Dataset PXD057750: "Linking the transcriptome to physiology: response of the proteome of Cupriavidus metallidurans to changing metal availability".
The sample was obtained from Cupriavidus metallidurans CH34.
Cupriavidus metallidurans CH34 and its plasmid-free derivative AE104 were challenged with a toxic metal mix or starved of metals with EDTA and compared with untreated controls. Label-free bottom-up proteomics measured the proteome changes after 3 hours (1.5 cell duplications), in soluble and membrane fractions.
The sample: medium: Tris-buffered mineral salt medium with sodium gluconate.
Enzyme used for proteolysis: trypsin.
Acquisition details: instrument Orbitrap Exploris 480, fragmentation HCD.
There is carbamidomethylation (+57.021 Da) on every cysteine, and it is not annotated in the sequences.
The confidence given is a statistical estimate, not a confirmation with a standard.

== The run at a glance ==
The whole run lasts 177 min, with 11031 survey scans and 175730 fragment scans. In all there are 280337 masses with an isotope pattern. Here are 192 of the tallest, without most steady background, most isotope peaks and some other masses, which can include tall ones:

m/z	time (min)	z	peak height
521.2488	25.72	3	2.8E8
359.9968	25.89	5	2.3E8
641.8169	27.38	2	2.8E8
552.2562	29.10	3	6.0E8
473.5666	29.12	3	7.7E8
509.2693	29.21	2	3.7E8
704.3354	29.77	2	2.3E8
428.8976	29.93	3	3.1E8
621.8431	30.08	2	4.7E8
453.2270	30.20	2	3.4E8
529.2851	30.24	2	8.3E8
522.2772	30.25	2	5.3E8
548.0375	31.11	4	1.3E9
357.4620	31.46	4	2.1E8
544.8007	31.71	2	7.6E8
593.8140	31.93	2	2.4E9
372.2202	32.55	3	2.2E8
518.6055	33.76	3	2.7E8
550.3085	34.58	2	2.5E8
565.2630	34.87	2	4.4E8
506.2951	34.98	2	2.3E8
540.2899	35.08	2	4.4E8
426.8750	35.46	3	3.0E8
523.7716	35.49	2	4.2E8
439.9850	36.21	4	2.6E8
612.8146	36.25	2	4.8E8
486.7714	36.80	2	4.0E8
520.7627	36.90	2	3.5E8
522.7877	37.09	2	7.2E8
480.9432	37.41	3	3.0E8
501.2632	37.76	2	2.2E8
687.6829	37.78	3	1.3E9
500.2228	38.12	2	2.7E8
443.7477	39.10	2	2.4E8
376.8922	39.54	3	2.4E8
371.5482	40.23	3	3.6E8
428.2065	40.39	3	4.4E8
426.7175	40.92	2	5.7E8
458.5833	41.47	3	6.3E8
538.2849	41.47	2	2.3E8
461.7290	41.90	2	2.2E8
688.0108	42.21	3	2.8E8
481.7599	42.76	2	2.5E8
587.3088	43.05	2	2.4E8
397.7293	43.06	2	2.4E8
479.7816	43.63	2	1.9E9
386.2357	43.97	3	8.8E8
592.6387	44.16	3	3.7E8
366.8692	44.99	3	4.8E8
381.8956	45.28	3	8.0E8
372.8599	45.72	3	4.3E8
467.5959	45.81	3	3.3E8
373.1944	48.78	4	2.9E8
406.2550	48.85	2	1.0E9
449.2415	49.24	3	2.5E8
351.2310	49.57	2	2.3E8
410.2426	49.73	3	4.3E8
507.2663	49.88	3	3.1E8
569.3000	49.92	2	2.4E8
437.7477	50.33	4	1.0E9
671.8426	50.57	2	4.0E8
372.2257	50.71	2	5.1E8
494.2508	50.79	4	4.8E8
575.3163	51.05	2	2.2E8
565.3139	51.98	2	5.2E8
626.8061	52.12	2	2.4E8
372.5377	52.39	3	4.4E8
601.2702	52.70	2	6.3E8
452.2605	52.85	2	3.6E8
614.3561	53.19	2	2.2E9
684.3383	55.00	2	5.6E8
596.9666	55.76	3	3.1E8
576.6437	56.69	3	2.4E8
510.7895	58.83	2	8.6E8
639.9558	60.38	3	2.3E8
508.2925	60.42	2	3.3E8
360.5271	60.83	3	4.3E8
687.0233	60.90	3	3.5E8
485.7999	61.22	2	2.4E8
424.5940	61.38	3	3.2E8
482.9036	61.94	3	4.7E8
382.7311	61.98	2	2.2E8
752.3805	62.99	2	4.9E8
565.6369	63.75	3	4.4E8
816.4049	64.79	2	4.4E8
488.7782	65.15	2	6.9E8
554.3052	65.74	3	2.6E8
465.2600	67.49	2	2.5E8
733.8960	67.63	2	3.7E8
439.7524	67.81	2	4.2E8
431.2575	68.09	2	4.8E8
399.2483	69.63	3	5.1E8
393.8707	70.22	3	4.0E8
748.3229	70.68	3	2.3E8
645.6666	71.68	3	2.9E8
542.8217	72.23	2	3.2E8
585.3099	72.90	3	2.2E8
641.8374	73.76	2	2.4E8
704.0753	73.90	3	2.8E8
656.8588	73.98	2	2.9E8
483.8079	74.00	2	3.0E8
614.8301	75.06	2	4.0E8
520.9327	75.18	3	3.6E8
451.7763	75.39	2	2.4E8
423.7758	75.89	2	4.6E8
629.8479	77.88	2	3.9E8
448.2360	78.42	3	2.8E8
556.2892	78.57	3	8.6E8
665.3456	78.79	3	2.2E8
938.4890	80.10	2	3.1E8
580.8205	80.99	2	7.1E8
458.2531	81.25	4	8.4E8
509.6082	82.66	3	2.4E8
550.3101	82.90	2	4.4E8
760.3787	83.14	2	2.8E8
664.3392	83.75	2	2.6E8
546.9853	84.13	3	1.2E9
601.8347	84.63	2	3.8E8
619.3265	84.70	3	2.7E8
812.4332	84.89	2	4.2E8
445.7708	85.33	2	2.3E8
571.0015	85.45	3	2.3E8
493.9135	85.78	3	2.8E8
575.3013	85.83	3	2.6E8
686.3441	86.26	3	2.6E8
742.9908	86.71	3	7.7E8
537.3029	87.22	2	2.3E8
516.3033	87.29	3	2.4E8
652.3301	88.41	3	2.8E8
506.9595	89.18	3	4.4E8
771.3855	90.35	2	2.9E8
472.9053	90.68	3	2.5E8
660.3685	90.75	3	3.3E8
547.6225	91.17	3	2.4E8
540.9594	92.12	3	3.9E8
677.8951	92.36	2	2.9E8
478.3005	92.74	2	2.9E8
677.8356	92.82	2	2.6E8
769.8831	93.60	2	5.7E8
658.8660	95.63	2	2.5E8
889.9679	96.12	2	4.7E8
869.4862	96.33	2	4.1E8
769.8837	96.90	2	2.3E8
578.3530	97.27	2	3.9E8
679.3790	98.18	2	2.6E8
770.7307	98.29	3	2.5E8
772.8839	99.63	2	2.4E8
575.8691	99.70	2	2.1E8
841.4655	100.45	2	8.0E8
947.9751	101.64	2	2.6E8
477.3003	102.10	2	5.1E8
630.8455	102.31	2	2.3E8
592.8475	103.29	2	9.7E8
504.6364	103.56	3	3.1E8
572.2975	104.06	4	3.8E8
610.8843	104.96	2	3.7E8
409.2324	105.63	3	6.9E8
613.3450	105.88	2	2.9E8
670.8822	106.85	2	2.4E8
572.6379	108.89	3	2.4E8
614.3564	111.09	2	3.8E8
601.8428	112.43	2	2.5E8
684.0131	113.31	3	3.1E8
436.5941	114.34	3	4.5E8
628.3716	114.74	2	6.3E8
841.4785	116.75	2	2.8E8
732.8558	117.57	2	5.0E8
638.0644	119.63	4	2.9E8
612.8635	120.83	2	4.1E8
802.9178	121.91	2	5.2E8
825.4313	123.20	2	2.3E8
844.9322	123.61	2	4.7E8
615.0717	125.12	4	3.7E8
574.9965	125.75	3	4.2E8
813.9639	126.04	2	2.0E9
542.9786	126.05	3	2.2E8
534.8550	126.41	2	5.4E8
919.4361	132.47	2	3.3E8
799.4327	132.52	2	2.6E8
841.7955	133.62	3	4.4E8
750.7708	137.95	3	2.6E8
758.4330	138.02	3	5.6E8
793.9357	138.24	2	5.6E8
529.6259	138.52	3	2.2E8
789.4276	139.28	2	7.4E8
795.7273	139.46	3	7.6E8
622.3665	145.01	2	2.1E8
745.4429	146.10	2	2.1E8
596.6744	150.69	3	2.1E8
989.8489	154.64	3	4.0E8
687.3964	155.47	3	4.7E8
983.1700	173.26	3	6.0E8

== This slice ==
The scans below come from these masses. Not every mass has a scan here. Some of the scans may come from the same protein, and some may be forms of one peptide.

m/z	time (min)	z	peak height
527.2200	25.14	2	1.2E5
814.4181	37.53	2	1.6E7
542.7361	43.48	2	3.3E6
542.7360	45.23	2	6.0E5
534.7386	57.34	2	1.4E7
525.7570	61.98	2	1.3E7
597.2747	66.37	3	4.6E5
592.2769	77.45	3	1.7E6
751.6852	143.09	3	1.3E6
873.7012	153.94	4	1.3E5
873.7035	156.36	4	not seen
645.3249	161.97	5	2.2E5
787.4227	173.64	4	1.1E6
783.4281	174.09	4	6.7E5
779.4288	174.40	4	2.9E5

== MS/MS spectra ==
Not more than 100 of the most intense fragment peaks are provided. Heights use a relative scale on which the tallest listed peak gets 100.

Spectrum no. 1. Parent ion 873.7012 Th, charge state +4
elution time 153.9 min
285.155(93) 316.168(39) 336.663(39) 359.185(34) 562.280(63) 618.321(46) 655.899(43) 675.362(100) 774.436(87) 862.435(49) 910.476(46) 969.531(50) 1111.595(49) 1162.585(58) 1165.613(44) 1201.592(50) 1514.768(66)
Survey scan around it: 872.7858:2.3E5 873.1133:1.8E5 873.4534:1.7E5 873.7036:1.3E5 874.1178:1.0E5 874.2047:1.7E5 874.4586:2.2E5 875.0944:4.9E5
Assignment: IRKPVIAAVAGYALGGGCELAMMCDIVIAADSAK
Match confidence: 60%
Also possible: none
From: enoyl-CoA hydratase (paaF, Q1LIJ2), if the peptide is right
Ions assigned: y6 at 562.28, y7 +I at 675.36, y8 +V at 774.44, y11 +CDI at 1162.59, b13^2 at 655.90, b23^2 at 1165.61, internal LGGG at 285.16, internal LAM at 316.17

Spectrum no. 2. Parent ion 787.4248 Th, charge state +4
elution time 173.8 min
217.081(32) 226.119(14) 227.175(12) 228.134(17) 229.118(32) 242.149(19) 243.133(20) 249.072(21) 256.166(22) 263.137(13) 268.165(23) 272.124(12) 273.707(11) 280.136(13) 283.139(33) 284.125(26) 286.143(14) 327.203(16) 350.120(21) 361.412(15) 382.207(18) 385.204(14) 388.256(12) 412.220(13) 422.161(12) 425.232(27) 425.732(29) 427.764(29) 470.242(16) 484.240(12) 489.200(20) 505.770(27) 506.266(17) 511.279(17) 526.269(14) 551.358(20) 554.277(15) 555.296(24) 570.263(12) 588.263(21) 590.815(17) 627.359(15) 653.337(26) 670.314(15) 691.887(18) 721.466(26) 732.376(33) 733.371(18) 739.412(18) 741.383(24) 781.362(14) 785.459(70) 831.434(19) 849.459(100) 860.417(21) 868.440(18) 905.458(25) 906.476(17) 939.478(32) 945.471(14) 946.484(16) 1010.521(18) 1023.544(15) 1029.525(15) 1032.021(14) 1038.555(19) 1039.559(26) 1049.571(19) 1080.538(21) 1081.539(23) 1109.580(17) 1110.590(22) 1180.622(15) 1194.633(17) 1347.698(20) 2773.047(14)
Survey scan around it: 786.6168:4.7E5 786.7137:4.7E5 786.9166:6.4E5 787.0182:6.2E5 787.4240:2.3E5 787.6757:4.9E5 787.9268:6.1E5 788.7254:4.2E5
Assignment: IVPADKLVDEAVAAAETIAGYSLPVVM(ox)M(ox)IK
Match confidence: 60%
Also possible: none
From: enoyl-CoA hydratase (paaF, Q1LIJ2), if the peptide is right
Ions assigned: y5 at 653.34, y7 +PV at 849.46, y7^2 at 425.23, y9 +SL at 1049.57, y27^3 at 946.48, y7-CH4SO at 785.46, y10-H2O at 1194.63, y7^2 M+1 at 425.73

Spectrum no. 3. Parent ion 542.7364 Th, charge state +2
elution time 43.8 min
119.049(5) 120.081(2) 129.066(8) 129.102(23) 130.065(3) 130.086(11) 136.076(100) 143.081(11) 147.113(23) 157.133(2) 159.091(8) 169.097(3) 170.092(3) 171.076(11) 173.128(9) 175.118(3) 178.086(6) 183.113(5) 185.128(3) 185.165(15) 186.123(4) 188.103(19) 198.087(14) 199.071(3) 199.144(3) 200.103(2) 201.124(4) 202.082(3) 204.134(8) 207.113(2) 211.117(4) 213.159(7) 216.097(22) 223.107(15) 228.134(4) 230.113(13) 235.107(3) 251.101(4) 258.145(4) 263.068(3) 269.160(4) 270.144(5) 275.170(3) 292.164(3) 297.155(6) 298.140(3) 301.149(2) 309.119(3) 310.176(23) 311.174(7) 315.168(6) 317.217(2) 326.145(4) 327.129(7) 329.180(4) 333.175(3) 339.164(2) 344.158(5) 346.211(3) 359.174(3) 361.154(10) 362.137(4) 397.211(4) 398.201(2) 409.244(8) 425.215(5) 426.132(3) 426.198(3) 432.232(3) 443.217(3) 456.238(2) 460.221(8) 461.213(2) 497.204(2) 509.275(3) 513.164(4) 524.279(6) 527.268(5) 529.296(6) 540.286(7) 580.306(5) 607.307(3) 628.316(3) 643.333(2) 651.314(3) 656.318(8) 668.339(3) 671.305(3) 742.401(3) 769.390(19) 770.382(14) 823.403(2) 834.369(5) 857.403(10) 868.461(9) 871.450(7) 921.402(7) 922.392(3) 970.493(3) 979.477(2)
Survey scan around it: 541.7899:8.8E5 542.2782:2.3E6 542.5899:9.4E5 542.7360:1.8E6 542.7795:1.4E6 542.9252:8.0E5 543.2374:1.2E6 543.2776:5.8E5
Assignment: YSYM(ox)DVYK
Match confidence: 99%
Also possible: none
From: enoyl-CoA hydratase (paaF, Q1LIJ2)
Ions assigned: y1 +K at 147.11, y2 +Y at 310.18, y3 +V at 409.24, y5 +M(ox)D at 671.31, y6 +Y at 834.37, y7 +S at 921.40, b2 +YS at 251.10, y1-H2O at 129.10, y1-NH3 at 130.09, y2-H2O at 292.16, y5-CH4SO at 607.31, y7-CH4SO at 857.40, b4-CH4SO at 497.20, a2 at 223.11, internal M(ox)DV at 362.14, internal YM(ox)D at 426.13, internal SYM(ox)D at 513.16, imm. Y at 136.08
Likely also present: ARPMAEM(ox)GWAYAQK/3 at m/z 542.59, with y2 at 275.17, b4 at 456.24, y4 at 509.28, y5 at 580.31, b6 at 656.32, y7 at 823.40

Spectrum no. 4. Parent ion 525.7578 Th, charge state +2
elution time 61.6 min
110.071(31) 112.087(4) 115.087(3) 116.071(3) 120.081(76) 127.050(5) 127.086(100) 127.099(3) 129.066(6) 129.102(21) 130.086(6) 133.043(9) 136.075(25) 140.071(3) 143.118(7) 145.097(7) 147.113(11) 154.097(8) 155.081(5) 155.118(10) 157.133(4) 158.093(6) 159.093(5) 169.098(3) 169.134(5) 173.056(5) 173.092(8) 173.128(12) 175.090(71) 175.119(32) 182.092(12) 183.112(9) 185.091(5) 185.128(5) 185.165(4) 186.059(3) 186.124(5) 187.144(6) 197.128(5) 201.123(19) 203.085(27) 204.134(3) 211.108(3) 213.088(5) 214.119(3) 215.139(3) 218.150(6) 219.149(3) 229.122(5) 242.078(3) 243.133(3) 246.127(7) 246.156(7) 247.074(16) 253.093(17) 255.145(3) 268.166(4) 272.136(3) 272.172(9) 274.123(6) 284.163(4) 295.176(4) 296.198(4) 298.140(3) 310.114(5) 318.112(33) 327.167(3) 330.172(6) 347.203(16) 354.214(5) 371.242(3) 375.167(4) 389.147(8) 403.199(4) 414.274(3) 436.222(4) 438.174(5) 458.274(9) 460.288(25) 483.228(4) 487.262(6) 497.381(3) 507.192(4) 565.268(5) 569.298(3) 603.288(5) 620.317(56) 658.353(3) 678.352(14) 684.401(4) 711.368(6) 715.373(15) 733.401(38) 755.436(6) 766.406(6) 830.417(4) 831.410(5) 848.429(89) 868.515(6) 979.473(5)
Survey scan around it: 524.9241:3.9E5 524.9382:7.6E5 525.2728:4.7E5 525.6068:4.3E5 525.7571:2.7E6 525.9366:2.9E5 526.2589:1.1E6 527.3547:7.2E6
Assignment: AMDLCLTAR
Match confidence: 99%
Also possible: none
From: enoyl-CoA hydratase (paaF, Q1LIJ2)
Ions assigned: y1 +R at 175.12, y2 +A at 246.16, y3 +T at 347.20, y4 +L at 460.29, y5 +C at 620.32, y6 +L at 733.40, y7 +D at 848.43, y8 +M at 979.47, b2 +AM at 203.09, b3 +D at 318.11, y1-NH3 at 158.09, y5-NH3 at 603.29, y7-H2O at 830.42, y7-NH3 at 831.41, a2 at 175.09, internal CLT at 375.17, internal DLC at 389.15, imm. R-NH3 at 112.09, imm. C(cam) at 133.04

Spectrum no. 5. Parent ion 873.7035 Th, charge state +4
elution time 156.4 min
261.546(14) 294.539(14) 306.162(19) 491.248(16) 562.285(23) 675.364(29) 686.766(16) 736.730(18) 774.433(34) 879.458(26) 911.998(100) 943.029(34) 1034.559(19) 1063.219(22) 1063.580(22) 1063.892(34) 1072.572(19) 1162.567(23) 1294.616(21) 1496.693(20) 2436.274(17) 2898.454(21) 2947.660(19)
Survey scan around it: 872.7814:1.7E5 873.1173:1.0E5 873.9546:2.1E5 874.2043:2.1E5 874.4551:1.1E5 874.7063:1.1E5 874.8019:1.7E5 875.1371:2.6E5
Assignment: IRKPVIAAVAGYALGGGCELAMMCDIVIAADSAK
Match confidence: 60%
Also possible: none
From: enoyl-CoA hydratase (paaF, Q1LIJ2), if the peptide is right
Ions assigned: y5 at 491.25, y6 +A at 562.29, y7 +I at 675.36, y8 +V at 774.43, y11 +CDI at 1162.57, b21^2 at 1034.56, b31^3 at 1063.22, b25-NH3^2 at 1294.62

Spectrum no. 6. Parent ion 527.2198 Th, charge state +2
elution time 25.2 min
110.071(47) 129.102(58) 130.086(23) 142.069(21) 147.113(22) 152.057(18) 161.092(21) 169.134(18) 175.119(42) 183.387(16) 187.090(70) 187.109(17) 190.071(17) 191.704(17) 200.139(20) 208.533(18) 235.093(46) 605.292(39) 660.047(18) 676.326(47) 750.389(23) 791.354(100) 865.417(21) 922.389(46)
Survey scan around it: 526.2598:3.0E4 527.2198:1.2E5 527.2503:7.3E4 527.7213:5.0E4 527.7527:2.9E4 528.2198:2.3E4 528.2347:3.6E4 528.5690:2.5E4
Assignment: MMDATEAER
Match confidence: 99%
Also possible: none
From: enoyl-CoA hydratase (paaF, Q1LIJ2)
Ions assigned: y1 +R at 175.12, y5 at 605.29, y6 +A at 676.33, y7 +D at 791.35, y8 +M at 922.39, a2 at 235.09

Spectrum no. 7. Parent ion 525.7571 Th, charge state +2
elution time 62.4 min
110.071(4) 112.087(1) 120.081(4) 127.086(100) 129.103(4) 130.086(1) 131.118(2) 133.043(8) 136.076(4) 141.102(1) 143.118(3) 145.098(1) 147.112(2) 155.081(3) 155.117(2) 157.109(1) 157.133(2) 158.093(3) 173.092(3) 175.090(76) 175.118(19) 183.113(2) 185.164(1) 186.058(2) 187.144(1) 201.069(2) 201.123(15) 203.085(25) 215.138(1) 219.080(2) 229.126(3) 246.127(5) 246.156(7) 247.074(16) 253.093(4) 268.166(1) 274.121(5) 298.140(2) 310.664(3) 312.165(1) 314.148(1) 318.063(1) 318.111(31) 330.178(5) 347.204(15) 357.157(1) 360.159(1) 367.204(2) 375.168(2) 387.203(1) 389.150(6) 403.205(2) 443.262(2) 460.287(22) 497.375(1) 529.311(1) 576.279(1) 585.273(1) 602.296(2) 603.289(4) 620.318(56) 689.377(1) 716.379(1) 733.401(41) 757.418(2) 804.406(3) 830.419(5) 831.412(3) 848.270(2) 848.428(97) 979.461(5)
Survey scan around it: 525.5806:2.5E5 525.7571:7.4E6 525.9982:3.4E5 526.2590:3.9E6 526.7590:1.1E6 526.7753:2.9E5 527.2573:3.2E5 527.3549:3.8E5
Same precursor as scan 4. Shared peaks include that scan's y1, y2, y3, y4, y5, y6, y7 and y8.
Assignment: AMDLCLTAR
Match confidence: 99%
Also possible: none
From: enoyl-CoA hydratase (paaF, Q1LIJ2)
Ions assigned: y1 +R at 175.12, y2 +A at 246.16, y3 +T at 347.20, y4 +L at 460.29, y5 +C at 620.32, y5^2 at 310.66, y6 +L at 733.40, y6^2 at 367.20, y7 +D at 848.43, y8 +M at 979.46, b2 +AM at 203.09, b3 +D at 318.11, y1-H2O at 157.11, y1-NH3 at 158.09, y2-NH3 at 229.13, y3-NH3 at 330.18, y4-NH3 at 443.26, y5-NH3 at 603.29, y6-NH3 at 716.38, y7-H2O at 830.42, a2 at 175.09, internal TA-CO at 145.10, internal TA-H2O at 155.08, internal TA at 173.09, internal LT-CO at 187.14, internal LT at 215.14, internal MD-CO at 219.08, internal LC-CO at 246.13, internal MD at 247.07, internal LC at 274.12, internal CLT-H2O at 357.16, internal MDL at 360.16, internal CLT at 375.17, internal LCL at 387.20, internal DLC at 389.15, imm. R-NH3 at 112.09, imm. C(cam) at 133.04

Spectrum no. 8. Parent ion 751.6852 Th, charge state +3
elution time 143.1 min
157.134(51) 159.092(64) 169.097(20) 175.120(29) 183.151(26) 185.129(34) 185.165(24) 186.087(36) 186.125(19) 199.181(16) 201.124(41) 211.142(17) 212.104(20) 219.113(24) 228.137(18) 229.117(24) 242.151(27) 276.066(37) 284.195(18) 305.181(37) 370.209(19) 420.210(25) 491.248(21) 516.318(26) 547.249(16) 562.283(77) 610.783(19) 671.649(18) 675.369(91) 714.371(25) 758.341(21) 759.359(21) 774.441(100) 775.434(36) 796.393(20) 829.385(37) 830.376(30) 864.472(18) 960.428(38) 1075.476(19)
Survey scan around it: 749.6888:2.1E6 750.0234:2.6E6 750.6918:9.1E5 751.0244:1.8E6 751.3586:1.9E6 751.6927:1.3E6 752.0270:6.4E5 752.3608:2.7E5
Assignment: ALGGGCELAMMCDIVIAADSAK
Match confidence: 99%
Also possible: none
From: enoyl-CoA hydratase (paaF, Q1LIJ2)
Ions assigned: y3 +SAK at 305.18, y4 +D at 420.21, y5 +A at 491.25, y6 +A at 562.28, y7 +I at 675.37, y8 +V at 774.44, b2 +AL at 185.13, b3 +G at 242.15, b8 at 758.34, b9 +A at 829.39, b10 +M at 960.43, y2-NH3 at 201.12, a2 at 157.13, internal DI at 229.12, internal CD at 276.07, internal VIA at 284.20

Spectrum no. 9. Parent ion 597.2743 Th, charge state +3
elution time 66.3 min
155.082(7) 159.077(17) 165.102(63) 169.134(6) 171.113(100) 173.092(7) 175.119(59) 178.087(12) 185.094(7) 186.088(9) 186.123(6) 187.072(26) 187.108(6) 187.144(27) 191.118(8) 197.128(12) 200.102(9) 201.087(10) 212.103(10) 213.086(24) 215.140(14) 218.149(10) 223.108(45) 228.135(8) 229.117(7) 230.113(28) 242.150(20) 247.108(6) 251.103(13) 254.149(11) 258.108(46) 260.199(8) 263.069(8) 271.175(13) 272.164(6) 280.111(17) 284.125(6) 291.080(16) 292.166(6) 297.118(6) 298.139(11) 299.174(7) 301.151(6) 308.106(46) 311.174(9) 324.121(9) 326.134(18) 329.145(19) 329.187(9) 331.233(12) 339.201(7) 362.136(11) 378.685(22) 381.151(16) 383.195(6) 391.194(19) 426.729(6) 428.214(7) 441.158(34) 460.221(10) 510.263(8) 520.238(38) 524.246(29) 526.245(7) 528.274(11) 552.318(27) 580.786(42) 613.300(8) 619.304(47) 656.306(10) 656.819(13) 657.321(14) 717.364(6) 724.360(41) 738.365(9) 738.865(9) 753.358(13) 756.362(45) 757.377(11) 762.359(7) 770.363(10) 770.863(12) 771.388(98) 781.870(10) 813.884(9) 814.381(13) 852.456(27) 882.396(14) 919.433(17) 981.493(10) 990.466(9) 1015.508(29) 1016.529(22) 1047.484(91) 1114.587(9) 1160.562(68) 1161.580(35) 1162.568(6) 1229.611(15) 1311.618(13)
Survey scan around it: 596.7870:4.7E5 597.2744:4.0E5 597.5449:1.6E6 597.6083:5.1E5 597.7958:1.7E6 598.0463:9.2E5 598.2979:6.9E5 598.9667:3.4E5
Compared with scan 3, this peptide measures about 705.34 Da heavier. Recurring here: that scan's b2. Moved by the same mass: scan 3's y1 to 852.46 (y7 here), y2 to 1015.51 (y8 here), y3 to 1114.59 (y9 here).
Assignment: YSYM(ox)DVYKGDYITR
Match confidence: 99%
Also possible: none
From: enoyl-CoA hydratase (paaF, Q1LIJ2)
Ions assigned: y1 +R at 175.12, y4 +YIT at 552.32, y6 +GD at 724.36, y7 +K at 852.46, y7^2 at 426.73, y8 +Y at 1015.51, y9 +V at 1114.59, y10 +D at 1229.61, y12^2 +YM(ox) at 770.36, y13^2 +S at 813.88, b2 +YS at 251.10, y3-H2O^2 at 186.12, y12-CH4SO^2 at 738.37, a2 at 223.11, y12-CH4SO^2 M+1 at 738.87, y12^2 M+1 at 770.86, y13^2 M+1 at 814.38

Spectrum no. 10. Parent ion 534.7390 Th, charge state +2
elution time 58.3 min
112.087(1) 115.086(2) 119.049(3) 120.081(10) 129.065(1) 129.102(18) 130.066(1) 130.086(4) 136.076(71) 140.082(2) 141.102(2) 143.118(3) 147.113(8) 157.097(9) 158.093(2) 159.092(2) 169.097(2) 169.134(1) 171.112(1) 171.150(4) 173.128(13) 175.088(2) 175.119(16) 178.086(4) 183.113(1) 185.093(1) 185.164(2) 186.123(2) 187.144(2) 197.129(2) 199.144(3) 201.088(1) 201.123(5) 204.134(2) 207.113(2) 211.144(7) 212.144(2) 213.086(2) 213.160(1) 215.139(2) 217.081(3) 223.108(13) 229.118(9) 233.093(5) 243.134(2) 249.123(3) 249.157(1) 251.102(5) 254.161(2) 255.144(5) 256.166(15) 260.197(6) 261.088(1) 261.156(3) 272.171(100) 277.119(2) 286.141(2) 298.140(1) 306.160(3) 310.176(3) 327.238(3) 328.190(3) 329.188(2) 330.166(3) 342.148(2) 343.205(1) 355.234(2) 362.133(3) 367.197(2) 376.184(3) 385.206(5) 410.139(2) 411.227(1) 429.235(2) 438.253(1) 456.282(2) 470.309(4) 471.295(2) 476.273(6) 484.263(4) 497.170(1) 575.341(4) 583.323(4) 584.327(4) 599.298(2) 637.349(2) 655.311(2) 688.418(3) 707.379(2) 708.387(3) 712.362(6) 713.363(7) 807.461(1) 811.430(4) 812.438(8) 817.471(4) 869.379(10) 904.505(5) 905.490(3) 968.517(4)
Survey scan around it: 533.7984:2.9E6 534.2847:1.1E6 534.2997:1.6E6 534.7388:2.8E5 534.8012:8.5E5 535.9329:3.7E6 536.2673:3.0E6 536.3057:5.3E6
Against scan 3, this peptide measures about 15.99 Da lighter. Recurring here: that scan's b2, y1 and y2. Moved by the same mass: scan 3's y5 to 655.31.
Assignment: YSYMDVYK
Match confidence: 85%
Also possible: none
From: enoyl-CoA hydratase (paaF, Q1LIJ2)
Ions assigned: y1 +K at 147.11, y2 +Y at 310.18, y5 +MDV at 655.31, b2 +YS at 251.10, y1-H2O at 129.10, y1-NH3 at 130.09, b2-H2O at 233.09, a2 at 223.11, internal YMD at 410.14, internal SYMD at 497.17, imm. Y at 136.08
Likely also present: YSELVSEIK/2 at m/z 534.28, with y2 at 260.20, y4 at 476.27, y5 at 575.34, y7 at 817.47, y8 at 904.51

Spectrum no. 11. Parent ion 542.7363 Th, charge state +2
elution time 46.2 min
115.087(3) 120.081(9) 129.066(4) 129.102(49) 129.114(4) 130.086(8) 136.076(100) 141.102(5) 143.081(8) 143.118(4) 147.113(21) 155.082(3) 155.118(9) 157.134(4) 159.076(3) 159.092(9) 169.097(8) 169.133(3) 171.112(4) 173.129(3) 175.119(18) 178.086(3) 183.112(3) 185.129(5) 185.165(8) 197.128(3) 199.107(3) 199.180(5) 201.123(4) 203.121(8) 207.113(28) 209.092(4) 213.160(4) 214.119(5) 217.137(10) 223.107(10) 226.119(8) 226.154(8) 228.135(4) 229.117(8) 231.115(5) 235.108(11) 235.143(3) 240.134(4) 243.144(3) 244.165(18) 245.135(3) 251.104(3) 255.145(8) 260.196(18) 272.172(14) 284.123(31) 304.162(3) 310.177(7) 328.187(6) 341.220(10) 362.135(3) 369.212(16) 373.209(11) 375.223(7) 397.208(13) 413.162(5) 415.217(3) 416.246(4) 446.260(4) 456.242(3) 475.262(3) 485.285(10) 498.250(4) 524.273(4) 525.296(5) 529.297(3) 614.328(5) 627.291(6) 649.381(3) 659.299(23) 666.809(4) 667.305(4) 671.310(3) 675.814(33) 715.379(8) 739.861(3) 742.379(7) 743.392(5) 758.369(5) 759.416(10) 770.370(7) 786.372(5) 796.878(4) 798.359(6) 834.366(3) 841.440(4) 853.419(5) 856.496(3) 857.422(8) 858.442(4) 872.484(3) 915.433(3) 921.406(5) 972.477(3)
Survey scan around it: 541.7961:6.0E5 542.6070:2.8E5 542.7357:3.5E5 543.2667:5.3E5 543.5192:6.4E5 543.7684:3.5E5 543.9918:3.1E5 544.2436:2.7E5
Same precursor as scan 3, but 2 min later. Shared peaks include that scan's b2, y1, y2, y5, y6 and y7.
Assignment: YSYM(ox)DVYK
Match confidence: 99%
Also possible: none
From: enoyl-CoA hydratase (paaF, Q1LIJ2)
Ions assigned: y1 +K at 147.11, y2 +Y at 310.18, y4 +DV at 524.27, y5 +M(ox) at 671.31, y6 +Y at 834.37, y7 +S at 921.41, b2 +YS at 251.10, y1-H2O at 129.10, y1-NH3 at 130.09, y6-CH4SO at 770.37, a2 at 223.11, imm. Y at 136.08
Likely also present: GM(ox)AHITGGGLTENVPR/3 at m/z 542.61, with y1 at 175.12, y2 at 272.17, b4 at 413.16, y4 at 485.29, y5 at 614.33, b6 at 627.29, y6 at 715.38, b9 at 798.36

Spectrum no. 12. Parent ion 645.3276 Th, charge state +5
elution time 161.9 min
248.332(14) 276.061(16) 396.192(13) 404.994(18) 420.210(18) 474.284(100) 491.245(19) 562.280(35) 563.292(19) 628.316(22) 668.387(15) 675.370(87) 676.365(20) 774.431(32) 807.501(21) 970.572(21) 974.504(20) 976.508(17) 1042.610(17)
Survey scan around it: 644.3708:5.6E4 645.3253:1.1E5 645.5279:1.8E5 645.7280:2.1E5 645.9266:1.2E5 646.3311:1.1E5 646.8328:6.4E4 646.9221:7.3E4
Compared with scan 8, the neutral mass is about 969.57 Da heavier. Recurring here: scan 8's y4, y5, y6, y7 and y8.
Assignment: KPVIAAVAGYALGGGCELAMMCDIVIAADSAK
Match confidence: 60%
Also possible: none
From: enoyl-CoA hydratase (paaF, Q1LIJ2), if the peptide is right
Ions assigned: y4 at 420.21, y5 +A at 491.25, y6 +A at 562.28, y7 +I at 675.37, y8 +V at 774.43, b9 at 807.50, b10 +Y at 970.57

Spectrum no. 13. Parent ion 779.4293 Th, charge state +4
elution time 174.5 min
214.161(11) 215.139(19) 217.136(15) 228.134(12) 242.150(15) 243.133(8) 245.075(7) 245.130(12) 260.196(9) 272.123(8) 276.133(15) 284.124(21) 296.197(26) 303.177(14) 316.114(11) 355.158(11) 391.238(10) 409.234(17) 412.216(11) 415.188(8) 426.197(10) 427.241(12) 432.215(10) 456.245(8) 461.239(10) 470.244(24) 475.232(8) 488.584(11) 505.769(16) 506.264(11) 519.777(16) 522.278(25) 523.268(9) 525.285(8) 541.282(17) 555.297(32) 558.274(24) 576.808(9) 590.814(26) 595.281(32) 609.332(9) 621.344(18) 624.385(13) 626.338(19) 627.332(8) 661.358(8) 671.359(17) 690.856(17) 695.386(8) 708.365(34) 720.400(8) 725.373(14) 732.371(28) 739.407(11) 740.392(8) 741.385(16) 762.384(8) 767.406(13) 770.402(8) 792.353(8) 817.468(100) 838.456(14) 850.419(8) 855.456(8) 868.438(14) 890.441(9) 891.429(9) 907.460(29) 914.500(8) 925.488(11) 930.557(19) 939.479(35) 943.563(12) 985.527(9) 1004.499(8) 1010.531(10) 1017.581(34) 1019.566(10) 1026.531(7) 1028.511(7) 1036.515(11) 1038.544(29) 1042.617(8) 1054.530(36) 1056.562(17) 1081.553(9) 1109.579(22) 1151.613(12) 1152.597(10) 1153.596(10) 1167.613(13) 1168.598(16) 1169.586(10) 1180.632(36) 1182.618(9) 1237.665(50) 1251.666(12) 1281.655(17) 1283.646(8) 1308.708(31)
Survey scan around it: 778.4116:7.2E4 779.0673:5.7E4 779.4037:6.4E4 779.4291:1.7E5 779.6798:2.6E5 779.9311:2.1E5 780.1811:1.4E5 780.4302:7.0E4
Assignment: IVPADKLVDEAVAAAETIAGYSLPVVMMIK
Match confidence: 90%
Also possible: none
From: enoyl-CoA hydratase (paaF, Q1LIJ2)
Ions assigned: y2 +IK at 260.20, y3 +M at 391.24, y4 +M at 522.28, y5 +V at 621.34, y6 +V at 720.40, y7 +P at 817.47, y7^2 at 409.23, y8 +L at 930.56, y9 +S at 1017.58, y10 +Y at 1180.63, y11 +G at 1237.67, y12 +A at 1308.71, b11 at 1151.61, b17-H2O^2 at 838.46, internal AVA at 242.15, internal AAE at 272.12, internal PAD at 284.12, internal PVV at 296.20, internal DEA at 316.11, internal PADK at 412.22, internal YSLP at 461.24, internal PVVMM at 558.27, internal PVVMMI at 671.36
Likely also present: AGFQAIHLSEINFQALYEQR/3 at m/z 779.07, with b3 at 276.13, y2 at 303.18, y3 at 432.22, b5 at 475.23, y4 at 595.28, y5 at 708.37, b7 at 725.37, y7 at 907.46, b9 at 925.49, b10 at 1054.53, b11 at 1167.61, b12 at 1281.66

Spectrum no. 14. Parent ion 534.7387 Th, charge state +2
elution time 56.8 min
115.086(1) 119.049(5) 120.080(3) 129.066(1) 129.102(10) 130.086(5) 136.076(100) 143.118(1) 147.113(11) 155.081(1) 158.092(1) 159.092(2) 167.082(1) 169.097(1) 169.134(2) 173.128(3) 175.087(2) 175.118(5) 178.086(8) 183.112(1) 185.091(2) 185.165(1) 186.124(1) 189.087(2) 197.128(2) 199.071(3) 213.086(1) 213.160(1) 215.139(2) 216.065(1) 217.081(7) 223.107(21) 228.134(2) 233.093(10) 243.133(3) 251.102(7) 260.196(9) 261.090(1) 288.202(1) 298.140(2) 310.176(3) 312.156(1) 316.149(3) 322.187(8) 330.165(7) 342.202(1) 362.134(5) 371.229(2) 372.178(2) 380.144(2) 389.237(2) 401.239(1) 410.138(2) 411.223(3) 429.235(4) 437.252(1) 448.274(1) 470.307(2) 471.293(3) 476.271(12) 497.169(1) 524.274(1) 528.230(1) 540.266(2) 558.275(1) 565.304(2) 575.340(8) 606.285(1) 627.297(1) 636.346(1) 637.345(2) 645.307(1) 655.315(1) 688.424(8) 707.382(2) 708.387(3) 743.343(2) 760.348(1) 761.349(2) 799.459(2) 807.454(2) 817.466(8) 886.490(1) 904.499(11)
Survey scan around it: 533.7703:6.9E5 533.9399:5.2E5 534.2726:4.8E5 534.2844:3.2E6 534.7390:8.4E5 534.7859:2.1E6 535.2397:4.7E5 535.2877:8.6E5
Same precursor as scan 10, but 2 min earlier. The peaks in common include scan 10's b2, y1, y2 and y5.
Assignment: YSYMDVYK
Match confidence: 95%
Also possible: none
From: enoyl-CoA hydratase (paaF, Q1LIJ2)
Ions assigned: y1 +K at 147.11, y2 +Y at 310.18, y4 +DV at 524.27, y5 +M at 655.32, b2 +YS at 251.10, y1-H2O at 129.10, y1-NH3 at 130.09, b2-H2O at 233.09, a2 at 223.11, internal YMD at 410.14, internal SYMD at 497.17, imm. Y at 136.08
Likely also present: YSELVSEIK/2 at m/z 534.28, with y2 at 260.20, b3 at 380.14, y3 at 389.24, y4 at 476.27, y5 at 575.34, y6 at 688.42, y7 at 817.47, y8 at 904.50

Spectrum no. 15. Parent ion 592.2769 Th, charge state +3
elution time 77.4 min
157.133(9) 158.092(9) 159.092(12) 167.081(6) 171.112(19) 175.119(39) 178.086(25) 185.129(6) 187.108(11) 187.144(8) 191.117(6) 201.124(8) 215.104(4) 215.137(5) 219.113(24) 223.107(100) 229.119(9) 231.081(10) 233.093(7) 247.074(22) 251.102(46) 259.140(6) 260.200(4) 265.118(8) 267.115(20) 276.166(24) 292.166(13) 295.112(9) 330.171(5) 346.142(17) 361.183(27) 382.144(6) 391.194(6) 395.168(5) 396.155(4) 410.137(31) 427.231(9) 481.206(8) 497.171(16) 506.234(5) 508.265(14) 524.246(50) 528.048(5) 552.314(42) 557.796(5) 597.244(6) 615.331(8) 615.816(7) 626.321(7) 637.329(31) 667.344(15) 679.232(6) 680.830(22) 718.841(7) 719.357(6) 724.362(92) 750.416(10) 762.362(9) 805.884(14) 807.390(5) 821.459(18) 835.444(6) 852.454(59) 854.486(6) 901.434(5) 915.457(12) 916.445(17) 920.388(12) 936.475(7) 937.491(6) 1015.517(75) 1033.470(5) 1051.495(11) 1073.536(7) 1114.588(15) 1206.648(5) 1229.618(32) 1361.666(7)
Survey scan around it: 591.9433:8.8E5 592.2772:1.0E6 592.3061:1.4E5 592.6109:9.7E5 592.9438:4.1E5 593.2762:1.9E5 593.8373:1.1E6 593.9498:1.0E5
Assignment: YSYMDVYKGDYITR as its M+1 isotope
Match confidence: 99%
Also possible: none
From: enoyl-CoA hydratase (paaF, Q1LIJ2)
Ions assigned: y1 +R at 175.12, y2 +T at 276.17, y4 +YI at 552.31, y5 +D at 667.34, y6 +G at 724.36, y7 +K at 852.45, y8 +Y at 1015.52, y8^2 at 508.27, y9 +V at 1114.59, y9^2 at 557.80, y10 +D at 1229.62, y11^2 +M at 680.83, y12^2 +Y at 762.36, y13^2 +S at 805.88, b2 +YS at 251.10, y1-NH3 at 158.09, y2-NH3 at 259.14, b2-H2O at 233.09, b3-H2O at 396.16, a2 at 223.11, internal DV-CO at 187.11, internal IT-CO at 187.14, internal DV at 215.10, internal IT at 215.14, internal MD at 247.07, internal YM-CO at 267.12, internal YK at 292.17, internal YM at 295.11, internal MDV at 346.14, internal SYM at 382.14, internal YMD at 410.14, internal SYMD at 497.17

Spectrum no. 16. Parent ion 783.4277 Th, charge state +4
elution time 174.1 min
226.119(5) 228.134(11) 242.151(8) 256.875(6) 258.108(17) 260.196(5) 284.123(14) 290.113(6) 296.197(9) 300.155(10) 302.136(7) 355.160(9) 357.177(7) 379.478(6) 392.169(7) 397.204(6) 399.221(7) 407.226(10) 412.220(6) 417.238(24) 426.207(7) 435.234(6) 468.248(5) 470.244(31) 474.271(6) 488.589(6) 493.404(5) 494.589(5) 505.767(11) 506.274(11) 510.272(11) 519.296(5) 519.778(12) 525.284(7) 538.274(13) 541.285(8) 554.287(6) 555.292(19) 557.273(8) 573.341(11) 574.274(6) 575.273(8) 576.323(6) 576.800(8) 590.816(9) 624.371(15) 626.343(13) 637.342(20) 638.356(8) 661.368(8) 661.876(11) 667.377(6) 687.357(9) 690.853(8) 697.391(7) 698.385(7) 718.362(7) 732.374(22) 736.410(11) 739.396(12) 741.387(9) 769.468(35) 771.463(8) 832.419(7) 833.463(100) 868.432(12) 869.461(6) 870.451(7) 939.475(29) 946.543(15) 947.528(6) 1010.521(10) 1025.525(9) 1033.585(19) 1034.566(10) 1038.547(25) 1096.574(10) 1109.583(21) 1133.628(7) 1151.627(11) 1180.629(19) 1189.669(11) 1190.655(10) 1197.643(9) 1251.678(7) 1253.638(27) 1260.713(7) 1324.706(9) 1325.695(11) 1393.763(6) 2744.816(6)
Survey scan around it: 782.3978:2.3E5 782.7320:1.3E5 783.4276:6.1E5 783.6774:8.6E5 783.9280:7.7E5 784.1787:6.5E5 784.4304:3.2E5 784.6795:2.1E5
Relative to scan 13, this peptide measures about 15.99 Da heavier. Recurring here: that scan's b11 and y2. Shifted by that mass: scan 13's y3 to 407.23, y4 to 538.27, y5 to 637.34, y6 to 736.41, y7 to 833.46.
Assignment: IVPADKLVDEAVAAAETIAGYSLPVVMM(ox)IK
Match confidence: 70%
Also possible: IVPADKLVDEAVAAAETIAGYSLPVVM(ox)MIK (prob. 15%)
From: enoyl-CoA hydratase (paaF, Q1LIJ2)
Ions assigned (top candidate): y2 +IK at 260.20, y3 +M(ox) at 407.23, y4 +M at 538.27, y5 +V at 637.34, y6 +V at 736.41, y7 +P at 833.46, y7^2 at 417.24, y8 +L at 946.54, y9 +S at 1033.59, y11 +GY at 1253.64, y12 +A at 1324.71, b6 at 624.37, b11 at 1151.63, b11^2 at 576.32, b13^2 +VA at 661.37, y5-CH4SO at 573.34, y7-CH4SO at 769.47, y11-CH4SO at 1189.67, b11-H2O at 1133.63, internal AVA at 242.15, internal PAD at 284.12, internal PVV at 296.20, internal EAV at 300.16, internal AET at 302.14, internal MM(ox)I at 392.17, internal PADK at 412.22, internal PVVMM(ox) at 574.27, internal PVVMM(ox)I at 687.36

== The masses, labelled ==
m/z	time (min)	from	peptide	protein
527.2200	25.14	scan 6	MMDATEAER	paaF
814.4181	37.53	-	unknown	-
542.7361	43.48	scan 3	YSYM(ox)DVYK	paaF
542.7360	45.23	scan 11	YSYM(ox)DVYK	paaF
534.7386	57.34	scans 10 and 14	YSYMDVYK	paaF
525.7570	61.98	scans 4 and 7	AMDLCLTAR	paaF
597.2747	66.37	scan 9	YSYM(ox)DVYKGDYITR	paaF
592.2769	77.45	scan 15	YSYMDVYKGDYITR as its M+1 isotope	paaF
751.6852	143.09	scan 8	ALGGGCELAMMCDIVIAADSAK	paaF
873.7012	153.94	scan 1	IRKPVIAAVAGYALGGGCELAMMCDIVIAADSAK (uncertain)	paaF, if the peptide is right
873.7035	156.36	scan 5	IRKPVIAAVAGYALGGGCELAMMCDIVIAADSAK (uncertain)	paaF, if the peptide is right
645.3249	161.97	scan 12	KPVIAAVAGYALGGGCELAMMCDIVIAADSAK (uncertain)	paaF, if the peptide is right
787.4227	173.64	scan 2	IVPADKLVDEAVAAAETIAGYSLPVVM(ox)M(ox)IK (uncertain)	paaF, if the peptide is right
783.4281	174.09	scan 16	IVPADKLVDEAVAAAETIAGYSLPVVMM(ox)IK (site uncertain)	paaF
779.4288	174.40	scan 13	IVPADKLVDEAVAAAETIAGYSLPVVMMIK	paaF

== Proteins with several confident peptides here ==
- Scans 3, 4, 6, 7, 8, 9, 10, 11, 13, 14, 15 and 16: 6 peptides of enoyl-CoA hydratase (paaF, Q1LIJ2). These scans cover residues 73-86, 106-127, 156-173 and 180-209 of its 258 residues. Scans 1, 2, 5 and 12 may belong here too.